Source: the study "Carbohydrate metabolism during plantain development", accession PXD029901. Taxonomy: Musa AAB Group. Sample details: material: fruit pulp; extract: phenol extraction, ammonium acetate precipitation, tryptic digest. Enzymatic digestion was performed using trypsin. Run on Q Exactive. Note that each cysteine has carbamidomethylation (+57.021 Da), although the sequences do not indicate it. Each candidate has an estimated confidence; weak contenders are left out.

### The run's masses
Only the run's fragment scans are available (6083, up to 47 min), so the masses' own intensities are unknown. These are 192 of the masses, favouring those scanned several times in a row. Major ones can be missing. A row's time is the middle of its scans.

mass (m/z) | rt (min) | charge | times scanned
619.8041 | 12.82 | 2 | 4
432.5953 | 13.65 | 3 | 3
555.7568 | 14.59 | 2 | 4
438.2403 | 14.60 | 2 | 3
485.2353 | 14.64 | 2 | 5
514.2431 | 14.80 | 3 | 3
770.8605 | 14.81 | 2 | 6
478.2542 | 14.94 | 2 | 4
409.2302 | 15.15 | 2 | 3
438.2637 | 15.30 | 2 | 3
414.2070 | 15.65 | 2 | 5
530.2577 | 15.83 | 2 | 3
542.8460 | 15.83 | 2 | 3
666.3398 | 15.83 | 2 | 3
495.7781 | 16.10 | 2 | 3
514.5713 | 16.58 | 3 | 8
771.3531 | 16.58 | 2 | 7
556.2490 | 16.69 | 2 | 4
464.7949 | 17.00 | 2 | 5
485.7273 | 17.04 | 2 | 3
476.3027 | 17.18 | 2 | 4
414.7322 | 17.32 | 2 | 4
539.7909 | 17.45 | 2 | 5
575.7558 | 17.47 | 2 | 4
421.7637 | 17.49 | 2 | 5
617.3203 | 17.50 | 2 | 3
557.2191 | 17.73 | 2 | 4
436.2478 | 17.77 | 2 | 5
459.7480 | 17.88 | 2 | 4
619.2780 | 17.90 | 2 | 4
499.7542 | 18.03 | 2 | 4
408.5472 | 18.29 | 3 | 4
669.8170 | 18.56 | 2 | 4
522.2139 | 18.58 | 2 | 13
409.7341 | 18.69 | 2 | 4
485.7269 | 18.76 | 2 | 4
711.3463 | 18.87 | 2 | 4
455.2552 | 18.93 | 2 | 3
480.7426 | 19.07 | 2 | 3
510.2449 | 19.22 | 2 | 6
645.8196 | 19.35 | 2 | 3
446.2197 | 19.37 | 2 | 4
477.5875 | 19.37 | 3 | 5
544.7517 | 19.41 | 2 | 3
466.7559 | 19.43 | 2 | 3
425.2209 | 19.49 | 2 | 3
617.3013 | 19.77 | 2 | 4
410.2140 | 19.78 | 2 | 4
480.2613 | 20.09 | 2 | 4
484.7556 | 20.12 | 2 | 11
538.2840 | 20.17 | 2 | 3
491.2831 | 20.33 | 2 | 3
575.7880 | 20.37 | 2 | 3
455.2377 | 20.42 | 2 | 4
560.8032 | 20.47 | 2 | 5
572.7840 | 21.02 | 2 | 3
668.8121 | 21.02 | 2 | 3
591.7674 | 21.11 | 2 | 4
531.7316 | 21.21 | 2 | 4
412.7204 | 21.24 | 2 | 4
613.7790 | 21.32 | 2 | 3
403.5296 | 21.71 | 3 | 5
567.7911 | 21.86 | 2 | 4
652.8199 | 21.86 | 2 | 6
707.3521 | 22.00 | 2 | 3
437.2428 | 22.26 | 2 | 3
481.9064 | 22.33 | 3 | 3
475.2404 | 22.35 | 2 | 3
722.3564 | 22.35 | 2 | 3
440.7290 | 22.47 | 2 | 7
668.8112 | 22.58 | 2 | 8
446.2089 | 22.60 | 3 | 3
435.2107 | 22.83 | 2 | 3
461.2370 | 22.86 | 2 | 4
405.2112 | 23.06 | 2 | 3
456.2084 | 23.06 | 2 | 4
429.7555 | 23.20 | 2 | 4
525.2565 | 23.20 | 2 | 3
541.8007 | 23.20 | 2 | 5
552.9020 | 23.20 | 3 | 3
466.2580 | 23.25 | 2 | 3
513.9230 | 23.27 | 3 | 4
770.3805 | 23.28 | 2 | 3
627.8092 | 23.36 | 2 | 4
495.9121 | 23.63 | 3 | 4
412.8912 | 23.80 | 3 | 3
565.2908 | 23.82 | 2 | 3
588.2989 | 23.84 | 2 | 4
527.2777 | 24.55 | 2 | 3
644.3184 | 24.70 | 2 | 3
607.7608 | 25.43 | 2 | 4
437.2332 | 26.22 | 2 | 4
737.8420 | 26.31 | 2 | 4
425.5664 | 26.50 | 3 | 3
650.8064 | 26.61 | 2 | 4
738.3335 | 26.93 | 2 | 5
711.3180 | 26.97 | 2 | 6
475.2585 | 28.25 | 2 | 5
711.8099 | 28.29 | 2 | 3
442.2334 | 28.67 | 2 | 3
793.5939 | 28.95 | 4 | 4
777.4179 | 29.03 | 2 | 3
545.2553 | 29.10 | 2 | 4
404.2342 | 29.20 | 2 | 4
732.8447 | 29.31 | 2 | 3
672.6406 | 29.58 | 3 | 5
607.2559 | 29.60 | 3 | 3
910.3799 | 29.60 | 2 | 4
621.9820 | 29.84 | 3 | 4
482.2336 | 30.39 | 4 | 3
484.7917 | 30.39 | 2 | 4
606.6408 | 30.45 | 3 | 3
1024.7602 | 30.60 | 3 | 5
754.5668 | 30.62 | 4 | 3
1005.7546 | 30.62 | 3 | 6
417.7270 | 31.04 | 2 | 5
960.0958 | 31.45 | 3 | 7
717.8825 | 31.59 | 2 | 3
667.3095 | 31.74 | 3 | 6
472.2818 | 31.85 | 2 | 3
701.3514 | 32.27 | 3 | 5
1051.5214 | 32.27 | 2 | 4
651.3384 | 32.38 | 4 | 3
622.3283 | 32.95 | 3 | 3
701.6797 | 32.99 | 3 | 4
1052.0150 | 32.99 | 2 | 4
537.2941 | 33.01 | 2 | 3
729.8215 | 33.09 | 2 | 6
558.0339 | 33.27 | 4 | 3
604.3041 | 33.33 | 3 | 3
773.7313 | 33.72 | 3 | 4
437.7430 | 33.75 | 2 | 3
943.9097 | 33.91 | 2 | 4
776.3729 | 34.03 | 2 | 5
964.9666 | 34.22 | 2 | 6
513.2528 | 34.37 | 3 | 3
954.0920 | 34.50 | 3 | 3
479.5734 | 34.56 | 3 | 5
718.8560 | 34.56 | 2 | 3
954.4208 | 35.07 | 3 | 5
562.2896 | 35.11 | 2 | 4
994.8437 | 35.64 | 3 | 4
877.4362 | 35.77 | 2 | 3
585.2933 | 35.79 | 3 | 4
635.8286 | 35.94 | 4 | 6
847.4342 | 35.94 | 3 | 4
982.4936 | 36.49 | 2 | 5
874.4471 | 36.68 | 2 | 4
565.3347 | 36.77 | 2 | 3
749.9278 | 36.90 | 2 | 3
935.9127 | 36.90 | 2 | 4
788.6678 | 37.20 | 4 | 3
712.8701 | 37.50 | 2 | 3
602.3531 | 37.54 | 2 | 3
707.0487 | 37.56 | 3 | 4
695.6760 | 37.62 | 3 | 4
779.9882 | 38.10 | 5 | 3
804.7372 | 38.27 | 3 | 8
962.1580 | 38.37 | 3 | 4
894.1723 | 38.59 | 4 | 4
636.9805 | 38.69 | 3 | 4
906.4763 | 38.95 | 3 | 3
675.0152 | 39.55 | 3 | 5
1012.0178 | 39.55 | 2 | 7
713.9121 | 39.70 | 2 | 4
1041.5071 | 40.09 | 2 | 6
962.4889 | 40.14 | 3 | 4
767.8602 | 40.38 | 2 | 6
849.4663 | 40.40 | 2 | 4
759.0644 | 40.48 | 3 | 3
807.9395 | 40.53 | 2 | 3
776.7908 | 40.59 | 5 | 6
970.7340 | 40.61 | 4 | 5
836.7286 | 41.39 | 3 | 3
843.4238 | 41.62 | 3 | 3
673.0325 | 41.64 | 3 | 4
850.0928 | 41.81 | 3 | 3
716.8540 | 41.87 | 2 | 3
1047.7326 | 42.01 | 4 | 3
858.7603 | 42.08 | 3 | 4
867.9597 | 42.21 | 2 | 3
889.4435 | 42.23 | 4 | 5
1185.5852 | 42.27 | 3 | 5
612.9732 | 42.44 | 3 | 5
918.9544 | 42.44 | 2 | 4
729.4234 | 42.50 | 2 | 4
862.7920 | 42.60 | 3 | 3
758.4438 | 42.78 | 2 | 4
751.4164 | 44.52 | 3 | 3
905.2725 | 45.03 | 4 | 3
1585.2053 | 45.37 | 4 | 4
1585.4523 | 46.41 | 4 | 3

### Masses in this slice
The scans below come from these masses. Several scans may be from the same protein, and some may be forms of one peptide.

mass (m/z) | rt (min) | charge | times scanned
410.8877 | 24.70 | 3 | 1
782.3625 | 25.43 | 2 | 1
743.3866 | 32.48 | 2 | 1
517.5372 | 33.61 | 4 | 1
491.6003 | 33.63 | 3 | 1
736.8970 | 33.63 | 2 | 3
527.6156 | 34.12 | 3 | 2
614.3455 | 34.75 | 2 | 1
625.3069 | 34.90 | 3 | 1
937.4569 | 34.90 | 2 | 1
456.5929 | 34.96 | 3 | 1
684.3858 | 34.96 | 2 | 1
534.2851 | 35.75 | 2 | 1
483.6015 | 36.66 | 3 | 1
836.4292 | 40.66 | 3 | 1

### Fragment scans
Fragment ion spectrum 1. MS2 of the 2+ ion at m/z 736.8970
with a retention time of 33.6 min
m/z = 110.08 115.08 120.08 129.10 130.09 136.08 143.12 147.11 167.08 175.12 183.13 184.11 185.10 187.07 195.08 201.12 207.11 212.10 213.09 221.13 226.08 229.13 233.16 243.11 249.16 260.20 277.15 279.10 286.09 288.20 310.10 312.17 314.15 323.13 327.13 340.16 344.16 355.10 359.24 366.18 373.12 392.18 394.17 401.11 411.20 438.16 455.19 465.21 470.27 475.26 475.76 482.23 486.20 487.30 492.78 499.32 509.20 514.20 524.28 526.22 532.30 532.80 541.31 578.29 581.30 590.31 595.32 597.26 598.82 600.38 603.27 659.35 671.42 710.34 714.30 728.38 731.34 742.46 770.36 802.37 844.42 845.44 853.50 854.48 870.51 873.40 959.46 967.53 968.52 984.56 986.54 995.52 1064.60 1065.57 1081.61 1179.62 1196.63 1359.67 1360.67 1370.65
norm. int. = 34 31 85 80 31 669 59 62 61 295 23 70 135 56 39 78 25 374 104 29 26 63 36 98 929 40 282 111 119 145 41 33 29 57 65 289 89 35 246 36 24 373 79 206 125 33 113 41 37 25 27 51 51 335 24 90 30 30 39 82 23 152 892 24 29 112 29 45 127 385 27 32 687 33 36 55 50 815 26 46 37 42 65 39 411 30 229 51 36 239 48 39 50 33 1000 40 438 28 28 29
Peak identities:
ion	m/z
y1+	175.12
y3+	359.24
y4+	487.30
y5+	600.38
y6+	671.42
y7+	742.46
y8+	870.51
y9+	984.56
y9++	492.78
y10+	1081.61
y10++	541.31
y11+	1196.63
y11++	598.82
b2+	277.15
b3+	392.18
b5+	603.27
b6+	731.34
b7+	802.37
b8+	873.40
y4-NH3+	470.27
y9-NH3+	967.53
y10-NH3++	532.80
y11-NH3+	1179.62
y11-NH3++	590.31
b6-NH3+	714.30
a2+	249.16
precursor-NH3++	728.38
int PN-CO	184.11
int PN	212.10
int YD	279.10
int NQA	314.15
int DPN	327.13
int PNQ	340.16
int PNQA	411.20
int DPNQ	455.19
int PNQAA	482.23
int PNQAAL	595.32
Imm-Y	136.08
Interpretation: LYDPNQAALQALR, probability 99%
Protein: (wild Malaysian banana) hypothetical protein (GSMUA_305770.1, A0A8D7AQC2, Musa acuminata)

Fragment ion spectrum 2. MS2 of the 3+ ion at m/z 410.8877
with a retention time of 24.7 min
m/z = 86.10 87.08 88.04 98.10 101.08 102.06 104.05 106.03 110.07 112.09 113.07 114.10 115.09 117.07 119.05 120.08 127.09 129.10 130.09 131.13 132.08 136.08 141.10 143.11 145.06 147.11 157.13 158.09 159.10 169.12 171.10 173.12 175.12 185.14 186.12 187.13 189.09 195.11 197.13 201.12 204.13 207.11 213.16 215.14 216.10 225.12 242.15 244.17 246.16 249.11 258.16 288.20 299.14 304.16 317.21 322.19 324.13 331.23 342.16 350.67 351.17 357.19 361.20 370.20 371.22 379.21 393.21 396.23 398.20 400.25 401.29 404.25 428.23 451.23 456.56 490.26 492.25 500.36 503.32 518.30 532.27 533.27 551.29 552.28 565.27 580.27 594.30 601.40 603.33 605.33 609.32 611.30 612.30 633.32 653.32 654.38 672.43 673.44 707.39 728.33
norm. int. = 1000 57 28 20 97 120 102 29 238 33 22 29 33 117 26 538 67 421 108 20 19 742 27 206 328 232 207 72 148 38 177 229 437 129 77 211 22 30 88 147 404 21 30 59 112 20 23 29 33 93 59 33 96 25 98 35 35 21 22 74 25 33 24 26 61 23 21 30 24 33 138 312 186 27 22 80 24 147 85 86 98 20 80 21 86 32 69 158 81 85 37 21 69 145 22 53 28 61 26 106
Peak identities:
ion	m/z
y1+	147.11
y2+	204.13
y4+	404.25
y5+	503.32
b2+	242.15
b3+	379.21
b5+	565.27
b6+	728.33
y1-NH3+	130.09
y2-H2O+	186.12
b2-NH3+	225.12
b3-H2O+	361.20
int HGE	324.13
Imm-L/I	86.10
Imm-E	102.06
Imm-H	110.07
Imm-Y	136.08
Interpretation: LQHGEYVSLGK, probability 99%
Protein: 4-coumarate--CoA ligase (GSMUA_91570.1, A0A804KCP0, Musa acuminata)

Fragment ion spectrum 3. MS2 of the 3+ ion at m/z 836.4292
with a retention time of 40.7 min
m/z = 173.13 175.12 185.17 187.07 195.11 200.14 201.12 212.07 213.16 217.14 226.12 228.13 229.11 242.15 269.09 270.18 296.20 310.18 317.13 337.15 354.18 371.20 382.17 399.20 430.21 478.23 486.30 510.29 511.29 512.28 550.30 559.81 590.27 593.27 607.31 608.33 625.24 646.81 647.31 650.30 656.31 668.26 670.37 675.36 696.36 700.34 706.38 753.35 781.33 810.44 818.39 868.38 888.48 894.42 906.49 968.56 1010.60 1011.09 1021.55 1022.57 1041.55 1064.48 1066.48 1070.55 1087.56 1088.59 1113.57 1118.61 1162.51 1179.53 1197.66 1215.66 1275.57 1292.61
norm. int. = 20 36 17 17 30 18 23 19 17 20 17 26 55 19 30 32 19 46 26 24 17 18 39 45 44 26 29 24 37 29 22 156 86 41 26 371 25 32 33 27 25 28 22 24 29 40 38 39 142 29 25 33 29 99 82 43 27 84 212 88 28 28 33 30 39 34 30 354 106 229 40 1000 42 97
Peak identities:
ion	m/z
y2+	310.18
y4+	510.29
y9+	1021.55
y9++	511.29
y10+	1118.61
y10++	559.81
y11+	1215.66
y11++	608.33
b3+	270.18
b4+	430.21
b5+	593.27
b6+	650.30
b7+	781.33
b8+	894.42
b11+	1179.53
b12+	1292.61
y8-H2O+	906.49
y11-H2O+	1197.66
b11-NH3+	1162.51
b12-NH3+	1275.57
int SL-CO	173.13
int PP	195.11
int NL-CO	200.14
int SL	201.12
int NL	228.13
int GVC	317.13
int LGNN	399.20
int PPPSEV	607.31
Interpretation: IGVCYGMLGNNLPPPSEVVSLYK, probability 99%
Protein: (wild Malaysian banana) hypothetical protein (GSMUA_305770.1, A0A8D7AQC2, Musa acuminata)

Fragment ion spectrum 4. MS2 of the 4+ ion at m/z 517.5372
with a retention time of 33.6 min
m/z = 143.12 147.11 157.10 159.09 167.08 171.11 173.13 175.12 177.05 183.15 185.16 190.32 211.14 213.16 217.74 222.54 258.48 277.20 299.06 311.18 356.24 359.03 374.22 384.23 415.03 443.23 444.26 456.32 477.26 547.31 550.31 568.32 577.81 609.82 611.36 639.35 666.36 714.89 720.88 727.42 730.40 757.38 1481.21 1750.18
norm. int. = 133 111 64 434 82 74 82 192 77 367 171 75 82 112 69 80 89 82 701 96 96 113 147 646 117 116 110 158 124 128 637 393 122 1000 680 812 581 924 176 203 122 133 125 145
Peak identities:
ion	m/z
y1+	175.12
y4+	444.26
y6++	374.22
y10++	609.82
y11++	666.36
y12++	714.89
b4+	384.23
b6+	568.32
b7+	639.35
y6-NH3+	730.40
b6-H2O+	550.31
b7-H2O++	311.18
a4+	356.24
a7+	611.36
int VA-CO	143.12
int GV	157.10
int VA	171.11
int PL-CO	183.15
int PL	211.14
Imm-W	159.09
Interpretation: RGVAPSAPLGLWDRFPTAR, probability 90%
Protein: (wild Malaysian banana) hypothetical protein (GSMUA_319600.1, A0A804KX18, Musa acuminata)

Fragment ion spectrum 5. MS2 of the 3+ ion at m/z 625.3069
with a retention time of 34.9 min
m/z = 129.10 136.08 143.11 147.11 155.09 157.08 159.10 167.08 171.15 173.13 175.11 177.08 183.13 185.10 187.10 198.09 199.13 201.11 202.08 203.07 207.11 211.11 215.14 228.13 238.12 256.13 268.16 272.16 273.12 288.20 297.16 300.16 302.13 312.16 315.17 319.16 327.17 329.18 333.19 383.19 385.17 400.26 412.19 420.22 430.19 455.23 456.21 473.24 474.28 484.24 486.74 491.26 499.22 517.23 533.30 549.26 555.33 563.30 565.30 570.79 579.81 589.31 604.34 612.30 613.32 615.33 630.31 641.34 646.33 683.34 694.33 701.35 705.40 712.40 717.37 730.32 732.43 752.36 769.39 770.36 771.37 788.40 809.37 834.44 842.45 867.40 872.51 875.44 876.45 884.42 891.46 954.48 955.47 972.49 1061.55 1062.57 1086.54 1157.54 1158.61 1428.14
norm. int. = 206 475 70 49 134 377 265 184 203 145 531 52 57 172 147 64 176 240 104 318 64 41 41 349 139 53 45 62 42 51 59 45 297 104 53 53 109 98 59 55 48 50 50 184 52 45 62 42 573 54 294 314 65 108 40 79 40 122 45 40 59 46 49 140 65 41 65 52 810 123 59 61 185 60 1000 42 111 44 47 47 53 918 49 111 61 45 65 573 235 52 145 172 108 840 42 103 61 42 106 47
Peak identities:
ion	m/z
y2+	288.20
y3+	474.28
y4+	589.31
y5+	646.33
y6+	717.37
y7+	788.40
y8+	875.44
y9+	972.49
y9++	486.74
y10+	1086.54
b2+	203.07
b3+	302.13
b4+	430.19
b5+	517.23
b6+	630.31
b7+	701.35
b12+	1157.54
y7-NH3+	771.37
y9-H2O+	954.48
b4-H2O+	412.19
b5-H2O+	499.22
b6-H2O+	612.30
b7-H2O+	683.34
b8-H2O+	770.36
int SN	202.08
int VQ	228.13
int PSA-H2O	238.12
int PSA	256.13
int SLA	272.16
int ASN	273.12
int VQS-H2O	297.16
int VQS	315.17
int PSAA	327.17
int QSL	329.18
Interpretation: SDVQSLASNPSAAGDWIR, probability 99%
Protein: (wild Malaysian banana) hypothetical protein (GSMUA_305770.1, A0A8D7AQC2, Musa acuminata)

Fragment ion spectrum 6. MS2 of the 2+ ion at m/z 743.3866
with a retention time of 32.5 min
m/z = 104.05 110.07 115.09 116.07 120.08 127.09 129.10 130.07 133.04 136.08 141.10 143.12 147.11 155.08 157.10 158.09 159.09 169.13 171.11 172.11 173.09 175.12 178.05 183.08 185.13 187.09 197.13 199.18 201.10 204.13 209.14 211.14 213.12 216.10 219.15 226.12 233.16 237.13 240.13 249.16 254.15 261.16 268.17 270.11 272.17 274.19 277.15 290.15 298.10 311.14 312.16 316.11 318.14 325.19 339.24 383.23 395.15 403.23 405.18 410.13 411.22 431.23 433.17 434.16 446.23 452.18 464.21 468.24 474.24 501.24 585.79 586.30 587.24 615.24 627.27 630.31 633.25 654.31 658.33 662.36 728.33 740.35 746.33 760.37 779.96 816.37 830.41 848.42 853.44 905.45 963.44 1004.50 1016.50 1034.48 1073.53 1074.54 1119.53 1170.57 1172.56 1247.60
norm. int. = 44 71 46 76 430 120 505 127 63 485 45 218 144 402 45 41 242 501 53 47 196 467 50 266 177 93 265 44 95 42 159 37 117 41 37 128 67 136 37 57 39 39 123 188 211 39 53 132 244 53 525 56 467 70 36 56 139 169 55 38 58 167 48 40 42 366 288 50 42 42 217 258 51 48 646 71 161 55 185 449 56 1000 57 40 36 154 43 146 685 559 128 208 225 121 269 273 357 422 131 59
Peak identities:
ion	m/z
y1+	175.12
y2+	274.19
y6+	662.36
y8+	848.42
y9+	905.45
y10+	1004.50
y11+	1119.53
y13++	658.33
b2+	171.11
b3+	268.17
y1-NH3+	158.09
y8-H2O+	830.41
a2+	143.12
Imm-Y	136.08
Interpretation: GLPVDVGGEPGYAVR, probability 99%
Protein: 4-coumarate--CoA ligase (GSMUA_91570.1, A0A804KCP0, Musa acuminata)

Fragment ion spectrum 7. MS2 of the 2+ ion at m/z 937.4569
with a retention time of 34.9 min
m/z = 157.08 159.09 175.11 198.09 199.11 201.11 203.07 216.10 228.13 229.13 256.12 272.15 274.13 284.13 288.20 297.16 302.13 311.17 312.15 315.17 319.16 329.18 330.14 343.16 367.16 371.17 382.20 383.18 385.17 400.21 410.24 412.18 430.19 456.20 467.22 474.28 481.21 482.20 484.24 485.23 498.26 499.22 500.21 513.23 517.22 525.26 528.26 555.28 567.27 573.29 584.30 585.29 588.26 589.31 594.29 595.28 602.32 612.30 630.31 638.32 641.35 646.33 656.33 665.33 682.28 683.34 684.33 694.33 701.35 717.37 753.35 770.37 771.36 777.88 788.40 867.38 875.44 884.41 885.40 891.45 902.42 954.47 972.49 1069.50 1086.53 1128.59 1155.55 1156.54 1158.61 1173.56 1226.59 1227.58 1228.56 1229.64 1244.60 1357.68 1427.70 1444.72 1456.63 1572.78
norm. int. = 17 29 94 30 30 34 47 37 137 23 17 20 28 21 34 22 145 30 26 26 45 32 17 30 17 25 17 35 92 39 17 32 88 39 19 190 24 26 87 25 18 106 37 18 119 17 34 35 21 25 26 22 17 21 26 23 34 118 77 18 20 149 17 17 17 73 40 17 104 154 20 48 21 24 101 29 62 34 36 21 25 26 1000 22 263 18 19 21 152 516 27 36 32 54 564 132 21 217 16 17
The same neutral mass as scan 5, at another charge and at about the same time. The peaks in common include scan 5's y2+, y4+, y5+, y6+, y7+, y8+, y9+ and y10+.
Peak identities:
ion	m/z
y2+	288.20
y4+	589.31
y5+	646.33
y6+	717.37
y7+	788.40
y8+	875.44
y9+	972.49
y10+	1086.53
y11+	1173.56
y12+	1244.60
y13+	1357.68
y14+	1444.72
y15+	1572.78
b2+	203.07
b3+	302.13
b4+	430.19
b5+	517.22
b6+	630.31
b7+	701.35
b9+	902.42
y9-H2O+	954.47
y10-NH3+	1069.50
y11-H2O+	1155.55
y11-NH3+	1156.54
y12-H2O+	1226.59
y12-NH3+	1227.58
y14-NH3+	1427.70
y15-H2O++	777.88
b4-H2O+	412.18
b5-H2O+	499.22
b6-H2O+	612.30
b7-H2O+	683.34
b8-H2O+	770.37
b9-H2O+	884.41
a6+	602.32
int QS-H2O	198.09
int QS	216.10
int VQ	228.13
int VQS-H2O	297.16
int VQS	315.17
int QSL	329.18
int DVQ	343.16
Imm-W	159.09
Interpretation: SDVQSLASNPSAAGDWIR, probability 99%
Protein: (wild Malaysian banana) hypothetical protein (GSMUA_305770.1, A0A8D7AQC2, Musa acuminata)

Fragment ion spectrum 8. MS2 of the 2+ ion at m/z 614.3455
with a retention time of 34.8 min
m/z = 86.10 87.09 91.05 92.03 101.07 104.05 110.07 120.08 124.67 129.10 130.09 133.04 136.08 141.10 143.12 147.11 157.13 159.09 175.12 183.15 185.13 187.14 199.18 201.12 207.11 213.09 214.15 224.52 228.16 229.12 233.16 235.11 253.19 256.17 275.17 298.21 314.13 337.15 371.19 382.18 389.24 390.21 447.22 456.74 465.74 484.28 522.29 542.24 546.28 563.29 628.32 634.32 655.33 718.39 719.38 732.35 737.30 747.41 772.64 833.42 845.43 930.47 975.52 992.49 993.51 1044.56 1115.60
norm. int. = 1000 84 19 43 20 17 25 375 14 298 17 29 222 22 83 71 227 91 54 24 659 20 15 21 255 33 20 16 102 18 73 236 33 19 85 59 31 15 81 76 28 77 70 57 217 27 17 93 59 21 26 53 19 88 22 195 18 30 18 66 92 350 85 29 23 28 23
Peak identities:
ion	m/z
y1+	147.11
y3+	389.24
y6+	718.39
y7+	833.42
y8+	930.47
y8++	465.74
y9++	522.29
b2+	185.13
b3+	298.21
y1-NH3+	130.09
y8-H2O++	456.74
a2+	157.13
int ID-CO	201.12
int PD	213.09
int ID	229.12
int PDT	314.13
int PDTID	542.24
int PDTIDL	655.33
Imm-L/I	86.10
Interpretation: IALPDTIDLEK, probability 99%
Protein: (wild Malaysian banana) hypothetical protein (GSMUA_319600.1, A0A804KX18, Musa acuminata)

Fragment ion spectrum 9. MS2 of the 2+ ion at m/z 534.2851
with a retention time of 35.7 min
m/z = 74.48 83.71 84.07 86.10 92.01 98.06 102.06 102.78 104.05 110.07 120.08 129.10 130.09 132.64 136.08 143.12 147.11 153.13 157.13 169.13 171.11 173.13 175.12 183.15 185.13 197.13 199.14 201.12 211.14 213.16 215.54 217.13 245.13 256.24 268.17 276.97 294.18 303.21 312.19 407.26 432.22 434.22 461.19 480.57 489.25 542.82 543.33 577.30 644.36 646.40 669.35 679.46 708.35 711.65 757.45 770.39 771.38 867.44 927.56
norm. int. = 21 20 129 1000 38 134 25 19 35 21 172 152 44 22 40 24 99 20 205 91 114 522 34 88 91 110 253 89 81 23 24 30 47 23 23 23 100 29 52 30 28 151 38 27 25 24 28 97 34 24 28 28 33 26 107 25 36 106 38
Peak identities:
ion	m/z
y1+	147.11
y2+	294.18
y3+	407.26
y5+	669.35
y6+	770.39
y7+	867.44
y7++	434.22
b2+	201.12
y1-H2O+	129.10
y1-NH3+	130.09
a2+	173.13
int IP-CO	183.15
int IP	211.14
int IPT	312.19
int PTMM	461.19
Imm-L/I	86.10
Imm-M	104.05
Imm-F	120.08
Interpretation: SIPTMMIFK, probability 99%
Protein: (wild Malaysian banana) hypothetical protein (GSMUA_127530.1, A0A804ISA3, Musa acuminata)

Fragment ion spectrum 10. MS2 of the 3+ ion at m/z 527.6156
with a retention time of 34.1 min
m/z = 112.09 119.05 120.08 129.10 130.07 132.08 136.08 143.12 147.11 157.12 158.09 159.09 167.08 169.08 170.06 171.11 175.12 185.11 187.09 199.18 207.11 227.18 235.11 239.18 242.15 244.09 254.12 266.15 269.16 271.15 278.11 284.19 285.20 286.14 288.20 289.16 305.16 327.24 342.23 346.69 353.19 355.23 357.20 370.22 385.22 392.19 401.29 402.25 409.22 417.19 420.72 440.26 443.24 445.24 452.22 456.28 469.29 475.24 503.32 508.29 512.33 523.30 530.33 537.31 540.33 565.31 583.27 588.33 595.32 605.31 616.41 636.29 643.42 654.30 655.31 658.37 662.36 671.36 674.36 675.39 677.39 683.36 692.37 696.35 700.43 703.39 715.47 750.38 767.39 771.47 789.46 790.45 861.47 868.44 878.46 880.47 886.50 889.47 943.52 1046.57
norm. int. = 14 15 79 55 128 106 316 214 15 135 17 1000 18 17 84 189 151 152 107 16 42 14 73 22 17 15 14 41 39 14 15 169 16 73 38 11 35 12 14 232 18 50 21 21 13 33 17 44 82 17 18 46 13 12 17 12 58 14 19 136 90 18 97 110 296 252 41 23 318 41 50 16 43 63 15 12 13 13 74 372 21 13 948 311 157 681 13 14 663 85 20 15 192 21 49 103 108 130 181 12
Peak identities:
ion	m/z
y1+	175.12
y3+	409.22
y4+	508.29
y5+	595.32
y6+	692.37
y6++	346.69
b2+	271.15
b3+	370.22
b4+	469.29
b5+	540.33
b6+	703.39
b7+	889.47
b7++	445.24
y1-NH3+	158.09
y2-NH3+	305.16
y3-NH3+	392.19
y5-H2O++	289.16
y6-H2O+	674.36
b2-NH3+	254.12
b3-NH3+	353.19
b5-NH3+	523.30
a3+	342.23
a5+	512.33
a6+	675.39
a7+	861.47
int VA-CO	143.12
int VA	171.11
int AY-CO	207.11
int AY	235.11
Imm-R-NH3	112.09
Imm-F	120.08
Imm-Y	136.08
Imm-W	159.09
Interpretation: RNVVAYWPSVSFR, probability 99%
Protein: (wild Malaysian banana) hypothetical protein (GSMUA_305770.1, A0A8D7AQC2, Musa acuminata)

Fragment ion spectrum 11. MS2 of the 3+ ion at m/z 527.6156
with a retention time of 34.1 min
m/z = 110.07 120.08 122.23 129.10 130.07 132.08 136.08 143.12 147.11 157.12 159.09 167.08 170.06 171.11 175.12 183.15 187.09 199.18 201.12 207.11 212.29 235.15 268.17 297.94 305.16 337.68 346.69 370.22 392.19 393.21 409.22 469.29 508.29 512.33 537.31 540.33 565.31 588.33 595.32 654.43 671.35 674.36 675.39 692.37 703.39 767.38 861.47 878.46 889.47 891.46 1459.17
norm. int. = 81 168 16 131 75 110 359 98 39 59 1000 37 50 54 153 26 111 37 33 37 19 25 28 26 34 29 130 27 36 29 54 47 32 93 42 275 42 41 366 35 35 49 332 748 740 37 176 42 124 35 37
The same precursor as scan 10 and at about the same time. The peaks in common include scan 10's b6+, b7+, y1+, y3+, y4+, y5+, y6+ and y6++.
Peak identities:
ion	m/z
y1+	175.12
y3+	409.22
y4+	508.29
y5+	595.32
y6+	692.37
y6++	346.69
y7+	878.46
b3+	370.22
b4+	469.29
b4++	235.15
b5+	540.33
b6+	703.39
b7+	889.47
y2-NH3+	305.16
y3-NH3+	392.19
y6-H2O+	674.36
y6-H2O++	337.68
a5+	512.33
a6+	675.39
a7+	861.47
int VA-CO	143.12
int VA	171.11
Imm-F	120.08
Imm-Y	136.08
Imm-W	159.09
Interpretation: RNVVAYWPSVSFR, probability 99%
Protein: (wild Malaysian banana) hypothetical protein (GSMUA_305770.1, A0A8D7AQC2, Musa acuminata)

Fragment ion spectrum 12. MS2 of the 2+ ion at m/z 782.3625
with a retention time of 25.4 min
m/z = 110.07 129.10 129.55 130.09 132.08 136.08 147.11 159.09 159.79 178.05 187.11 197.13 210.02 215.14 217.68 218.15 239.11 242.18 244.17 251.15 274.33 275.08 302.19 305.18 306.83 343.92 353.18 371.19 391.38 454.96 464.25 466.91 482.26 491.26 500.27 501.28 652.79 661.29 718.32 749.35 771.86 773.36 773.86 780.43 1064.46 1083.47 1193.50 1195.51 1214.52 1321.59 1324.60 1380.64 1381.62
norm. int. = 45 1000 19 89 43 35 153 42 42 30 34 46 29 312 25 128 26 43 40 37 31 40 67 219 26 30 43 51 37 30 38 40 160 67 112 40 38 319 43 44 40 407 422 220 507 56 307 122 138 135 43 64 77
Peak identities:
ion	m/z
y1+	147.11
y2+	218.15
y3+	305.18
y4+	491.26
y6+	749.35
y9+	1064.46
y10+	1193.50
y11+	1321.59
y11++	661.29
b4+	500.27
y1-H2O+	129.10
y1-NH3+	130.09
y11-NH3++	652.79
b4-H2O+	482.26
a2+	215.14
precursor-H2O++	773.36
precursor-NH3++	773.86
int IK	242.18
Imm-W	159.09
Interpretation: EIKEGEEEEWSAK, probability 99%
Protein: (wild Malaysian banana) hypothetical protein (GSMUA_319600.1, A0A804KX18, Musa acuminata)

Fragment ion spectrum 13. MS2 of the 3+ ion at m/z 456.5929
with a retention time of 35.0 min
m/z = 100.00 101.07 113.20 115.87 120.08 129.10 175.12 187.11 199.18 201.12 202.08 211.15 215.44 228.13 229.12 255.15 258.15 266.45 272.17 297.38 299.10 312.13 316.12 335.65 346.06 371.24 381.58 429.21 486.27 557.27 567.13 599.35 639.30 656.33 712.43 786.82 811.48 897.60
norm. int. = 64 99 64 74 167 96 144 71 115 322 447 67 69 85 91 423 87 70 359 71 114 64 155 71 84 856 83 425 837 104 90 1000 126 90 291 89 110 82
Peak identities:
ion	m/z
y1+	175.12
y2+	272.17
y3+	371.24
y4+	486.27
y5+	599.35
y6+	712.43
b2+	202.08
b3+	316.12
b4+	429.21
b5+	557.27
b6+	656.33
y2-NH3+	255.15
b3-NH3+	299.10
b6-NH3+	639.30
int LD-CO	201.12
int NI	228.13
int LD	229.12
Imm-Q	101.07
Interpretation: NSNIQVLLDVPR, probability 99%
Protein: (wild Malaysian banana) hypothetical protein (GSMUA_305770.1, A0A8D7AQC2, Musa acuminata)

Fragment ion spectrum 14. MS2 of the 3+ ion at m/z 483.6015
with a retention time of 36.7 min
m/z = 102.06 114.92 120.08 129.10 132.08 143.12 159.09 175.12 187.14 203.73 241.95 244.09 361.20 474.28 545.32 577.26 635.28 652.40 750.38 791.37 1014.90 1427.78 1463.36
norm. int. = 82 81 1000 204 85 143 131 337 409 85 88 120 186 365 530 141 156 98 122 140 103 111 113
Peak identities:
ion	m/z
y1+	175.12
y2+	361.20
y3+	474.28
y4+	545.32
a2+	187.14
Imm-E	102.06
Imm-F	120.08
Imm-W	159.09
Interpretation: TIKDEGFLALWR, probability 90%
Protein: ADP/ATP translocase (GSMUA_140330.1, A0A804IX38, Musa acuminata)

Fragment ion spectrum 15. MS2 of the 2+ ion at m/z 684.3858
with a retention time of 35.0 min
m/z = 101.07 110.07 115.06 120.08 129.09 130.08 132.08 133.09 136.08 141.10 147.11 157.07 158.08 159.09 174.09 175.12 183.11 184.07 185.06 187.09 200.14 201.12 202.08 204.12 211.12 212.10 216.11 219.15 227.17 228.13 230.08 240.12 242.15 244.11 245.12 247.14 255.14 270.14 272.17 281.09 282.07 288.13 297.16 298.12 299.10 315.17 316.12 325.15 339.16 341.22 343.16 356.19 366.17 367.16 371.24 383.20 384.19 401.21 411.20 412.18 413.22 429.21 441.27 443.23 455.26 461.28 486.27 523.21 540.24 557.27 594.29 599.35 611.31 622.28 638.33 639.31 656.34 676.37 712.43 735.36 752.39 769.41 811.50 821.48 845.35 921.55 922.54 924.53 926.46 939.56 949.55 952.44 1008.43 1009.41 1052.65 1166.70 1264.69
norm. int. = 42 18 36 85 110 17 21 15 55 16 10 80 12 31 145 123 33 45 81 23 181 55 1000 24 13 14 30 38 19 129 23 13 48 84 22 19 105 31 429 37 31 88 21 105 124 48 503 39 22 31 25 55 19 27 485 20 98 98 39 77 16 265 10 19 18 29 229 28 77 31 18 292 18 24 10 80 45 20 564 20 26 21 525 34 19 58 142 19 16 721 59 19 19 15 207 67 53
Same neutral mass as scan 13, in a different charge state and at about the same time. The peaks in common include that scan's b5+, b6+, y1+, y2+, y3+, y4+, y5+ and y6+.
Peak identities:
ion	m/z
y1+	175.12
y2+	272.17
y3+	371.24
y4+	486.27
y5+	599.35
y6+	712.43
y7+	811.50
y8+	939.56
y9+	1052.65
y10+	1166.70
b2+	202.08
b3+	316.12
b4+	429.21
b5+	557.27
b6+	656.34
b7+	769.41
y2-NH3+	255.14
y8-H2O+	921.55
y8-NH3+	922.54
y8-H2O++	461.28
b2-H2O+	184.07
b3-H2O+	298.12
b3-NH3+	299.10
b4-H2O+	411.20
b4-NH3+	412.18
b5-NH3+	540.24
b6-H2O+	638.33
b6-NH3+	639.31
b7-NH3+	752.39
a2+	174.09
a3+	288.13
a4+	401.21
int NI-CO	200.14
int LL	227.17
int NI	228.13
int IQ	242.15
int IQV	341.22
int NIQ	356.19
int VLLD	441.27
int SNIQ	443.23
int NIQV	455.26
Imm-Q	101.07
Interpretation: NSNIQVLLDVPR, probability 99%
Protein: (wild Malaysian banana) hypothetical protein (GSMUA_305770.1, A0A8D7AQC2, Musa acuminata)

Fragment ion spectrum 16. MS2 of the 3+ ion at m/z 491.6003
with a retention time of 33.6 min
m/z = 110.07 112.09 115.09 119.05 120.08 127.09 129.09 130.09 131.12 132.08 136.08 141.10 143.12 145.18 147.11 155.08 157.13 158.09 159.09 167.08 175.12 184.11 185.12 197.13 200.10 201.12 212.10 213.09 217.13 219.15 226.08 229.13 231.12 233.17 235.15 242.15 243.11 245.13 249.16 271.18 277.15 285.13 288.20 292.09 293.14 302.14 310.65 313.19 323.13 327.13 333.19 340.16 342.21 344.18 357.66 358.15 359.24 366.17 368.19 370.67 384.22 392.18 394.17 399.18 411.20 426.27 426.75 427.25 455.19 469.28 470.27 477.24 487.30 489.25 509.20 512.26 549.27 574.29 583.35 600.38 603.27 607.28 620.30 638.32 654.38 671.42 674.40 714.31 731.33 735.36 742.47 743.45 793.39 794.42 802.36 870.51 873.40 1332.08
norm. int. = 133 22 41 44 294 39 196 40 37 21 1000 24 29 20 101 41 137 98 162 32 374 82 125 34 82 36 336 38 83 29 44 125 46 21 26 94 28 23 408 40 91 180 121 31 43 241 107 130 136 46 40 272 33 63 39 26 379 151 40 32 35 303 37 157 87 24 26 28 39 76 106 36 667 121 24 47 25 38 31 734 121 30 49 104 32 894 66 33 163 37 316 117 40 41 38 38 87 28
Same neutral mass as scan 1, in a different charge state and at about the same time. The peaks in common include that scan's b7+, b8+, y1+, y3+, y4+, y5+, y6+ and y8+.
Peak identities:
ion	m/z
y1+	175.12
y2+	288.20
y3+	359.24
y4+	487.30
y5+	600.38
y6+	671.42
y8+	870.51
b2+	277.15
b3+	392.18
b5+	603.27
b6+	731.33
b7+	802.36
b8+	873.40
y1-NH3+	158.09
y2-NH3+	271.18
y3-NH3+	342.21
y4-H2O+	469.28
y4-NH3+	470.27
y5-NH3+	583.35
y8-NH3++	427.25
b6-NH3+	714.31
a2+	249.16
int PN-CO	184.11
int QA	200.10
int PN	212.10
int DP	213.09
int LQ	242.15
int NQ	243.11
int ALQ	313.19
int DPN	327.13
int PNQ	340.16
int QAAL	384.22
int PNQA	411.20
int LQAL	426.27
int DPNQ	455.19
Imm-R-NH3	112.09
Imm-Y	136.08
Interpretation: LYDPNQAALQALR, probability 99%
Protein: (wild Malaysian banana) hypothetical protein (GSMUA_305770.1, A0A8D7AQC2, Musa acuminata)

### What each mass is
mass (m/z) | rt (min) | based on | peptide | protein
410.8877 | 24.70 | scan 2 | LQHGEYVSLGK | 4-coumarate--CoA ligase (A0A804KCP0)
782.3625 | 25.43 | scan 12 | EIKEGEEEEWSAK | (wild Malaysian banana) hypothetical protein (A0A804KX18)
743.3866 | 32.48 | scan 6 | GLPVDVGGEPGYAVR | 4-coumarate--CoA ligase (A0A804KCP0)
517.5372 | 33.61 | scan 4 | RGVAPSAPLGLWDRFPTAR | (wild Malaysian banana) hypothetical protein (A0A804KX18)
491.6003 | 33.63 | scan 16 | LYDPNQAALQALR | (wild Malaysian banana) hypothetical protein (A0A8D7AQC2)
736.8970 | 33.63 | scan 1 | LYDPNQAALQALR | (wild Malaysian banana) hypothetical protein (A0A8D7AQC2)
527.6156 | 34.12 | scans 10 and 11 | RNVVAYWPSVSFR | (wild Malaysian banana) hypothetical protein (A0A8D7AQC2)
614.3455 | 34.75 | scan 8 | IALPDTIDLEK | (wild Malaysian banana) hypothetical protein (A0A804KX18)
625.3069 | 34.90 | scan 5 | SDVQSLASNPSAAGDWIR | (wild Malaysian banana) hypothetical protein (A0A8D7AQC2)
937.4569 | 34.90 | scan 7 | SDVQSLASNPSAAGDWIR | (wild Malaysian banana) hypothetical protein (A0A8D7AQC2)
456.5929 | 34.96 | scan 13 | NSNIQVLLDVPR | (wild Malaysian banana) hypothetical protein (A0A8D7AQC2)
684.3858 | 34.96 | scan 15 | NSNIQVLLDVPR | (wild Malaysian banana) hypothetical protein (A0A8D7AQC2)
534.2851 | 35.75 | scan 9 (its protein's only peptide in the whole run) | SIPTMMIFK | (wild Malaysian banana) hypothetical protein (A0A804ISA3) (rests on one peptide)
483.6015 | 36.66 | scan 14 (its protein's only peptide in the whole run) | TIKDEGFLALWR | ADP/ATP translocase (A0A804IX38) (rests on one peptide)
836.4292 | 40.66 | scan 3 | IGVCYGMLGNNLPPPSEVVSLYK | (wild Malaysian banana) hypothetical protein (A0A8D7AQC2)

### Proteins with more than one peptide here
- Scans 1, 3, 5, 7, 10, 11, 13, 15 and 16: 5 peptides of (wild Malaysian banana) hypothetical protein (GSMUA_305770.1, A0A8D7AQC2, Musa acuminata). These scans cover residues 50-72 and 81-136 of its 361 residues.
- Scans 2 and 6: 2 peptides of 4-coumarate--CoA ligase (GSMUA_91570.1, A0A804KCP0, Musa acuminata). These scans cover residues 28-42 and 564-574 of its 697 residues.
- Scans 4, 8 and 12: 3 peptides of (wild Malaysian banana) hypothetical protein (GSMUA_319600.1, A0A804KX18, Musa acuminata). These scans cover residues 82-100, 185-197 and 206-216 of its 245 residues.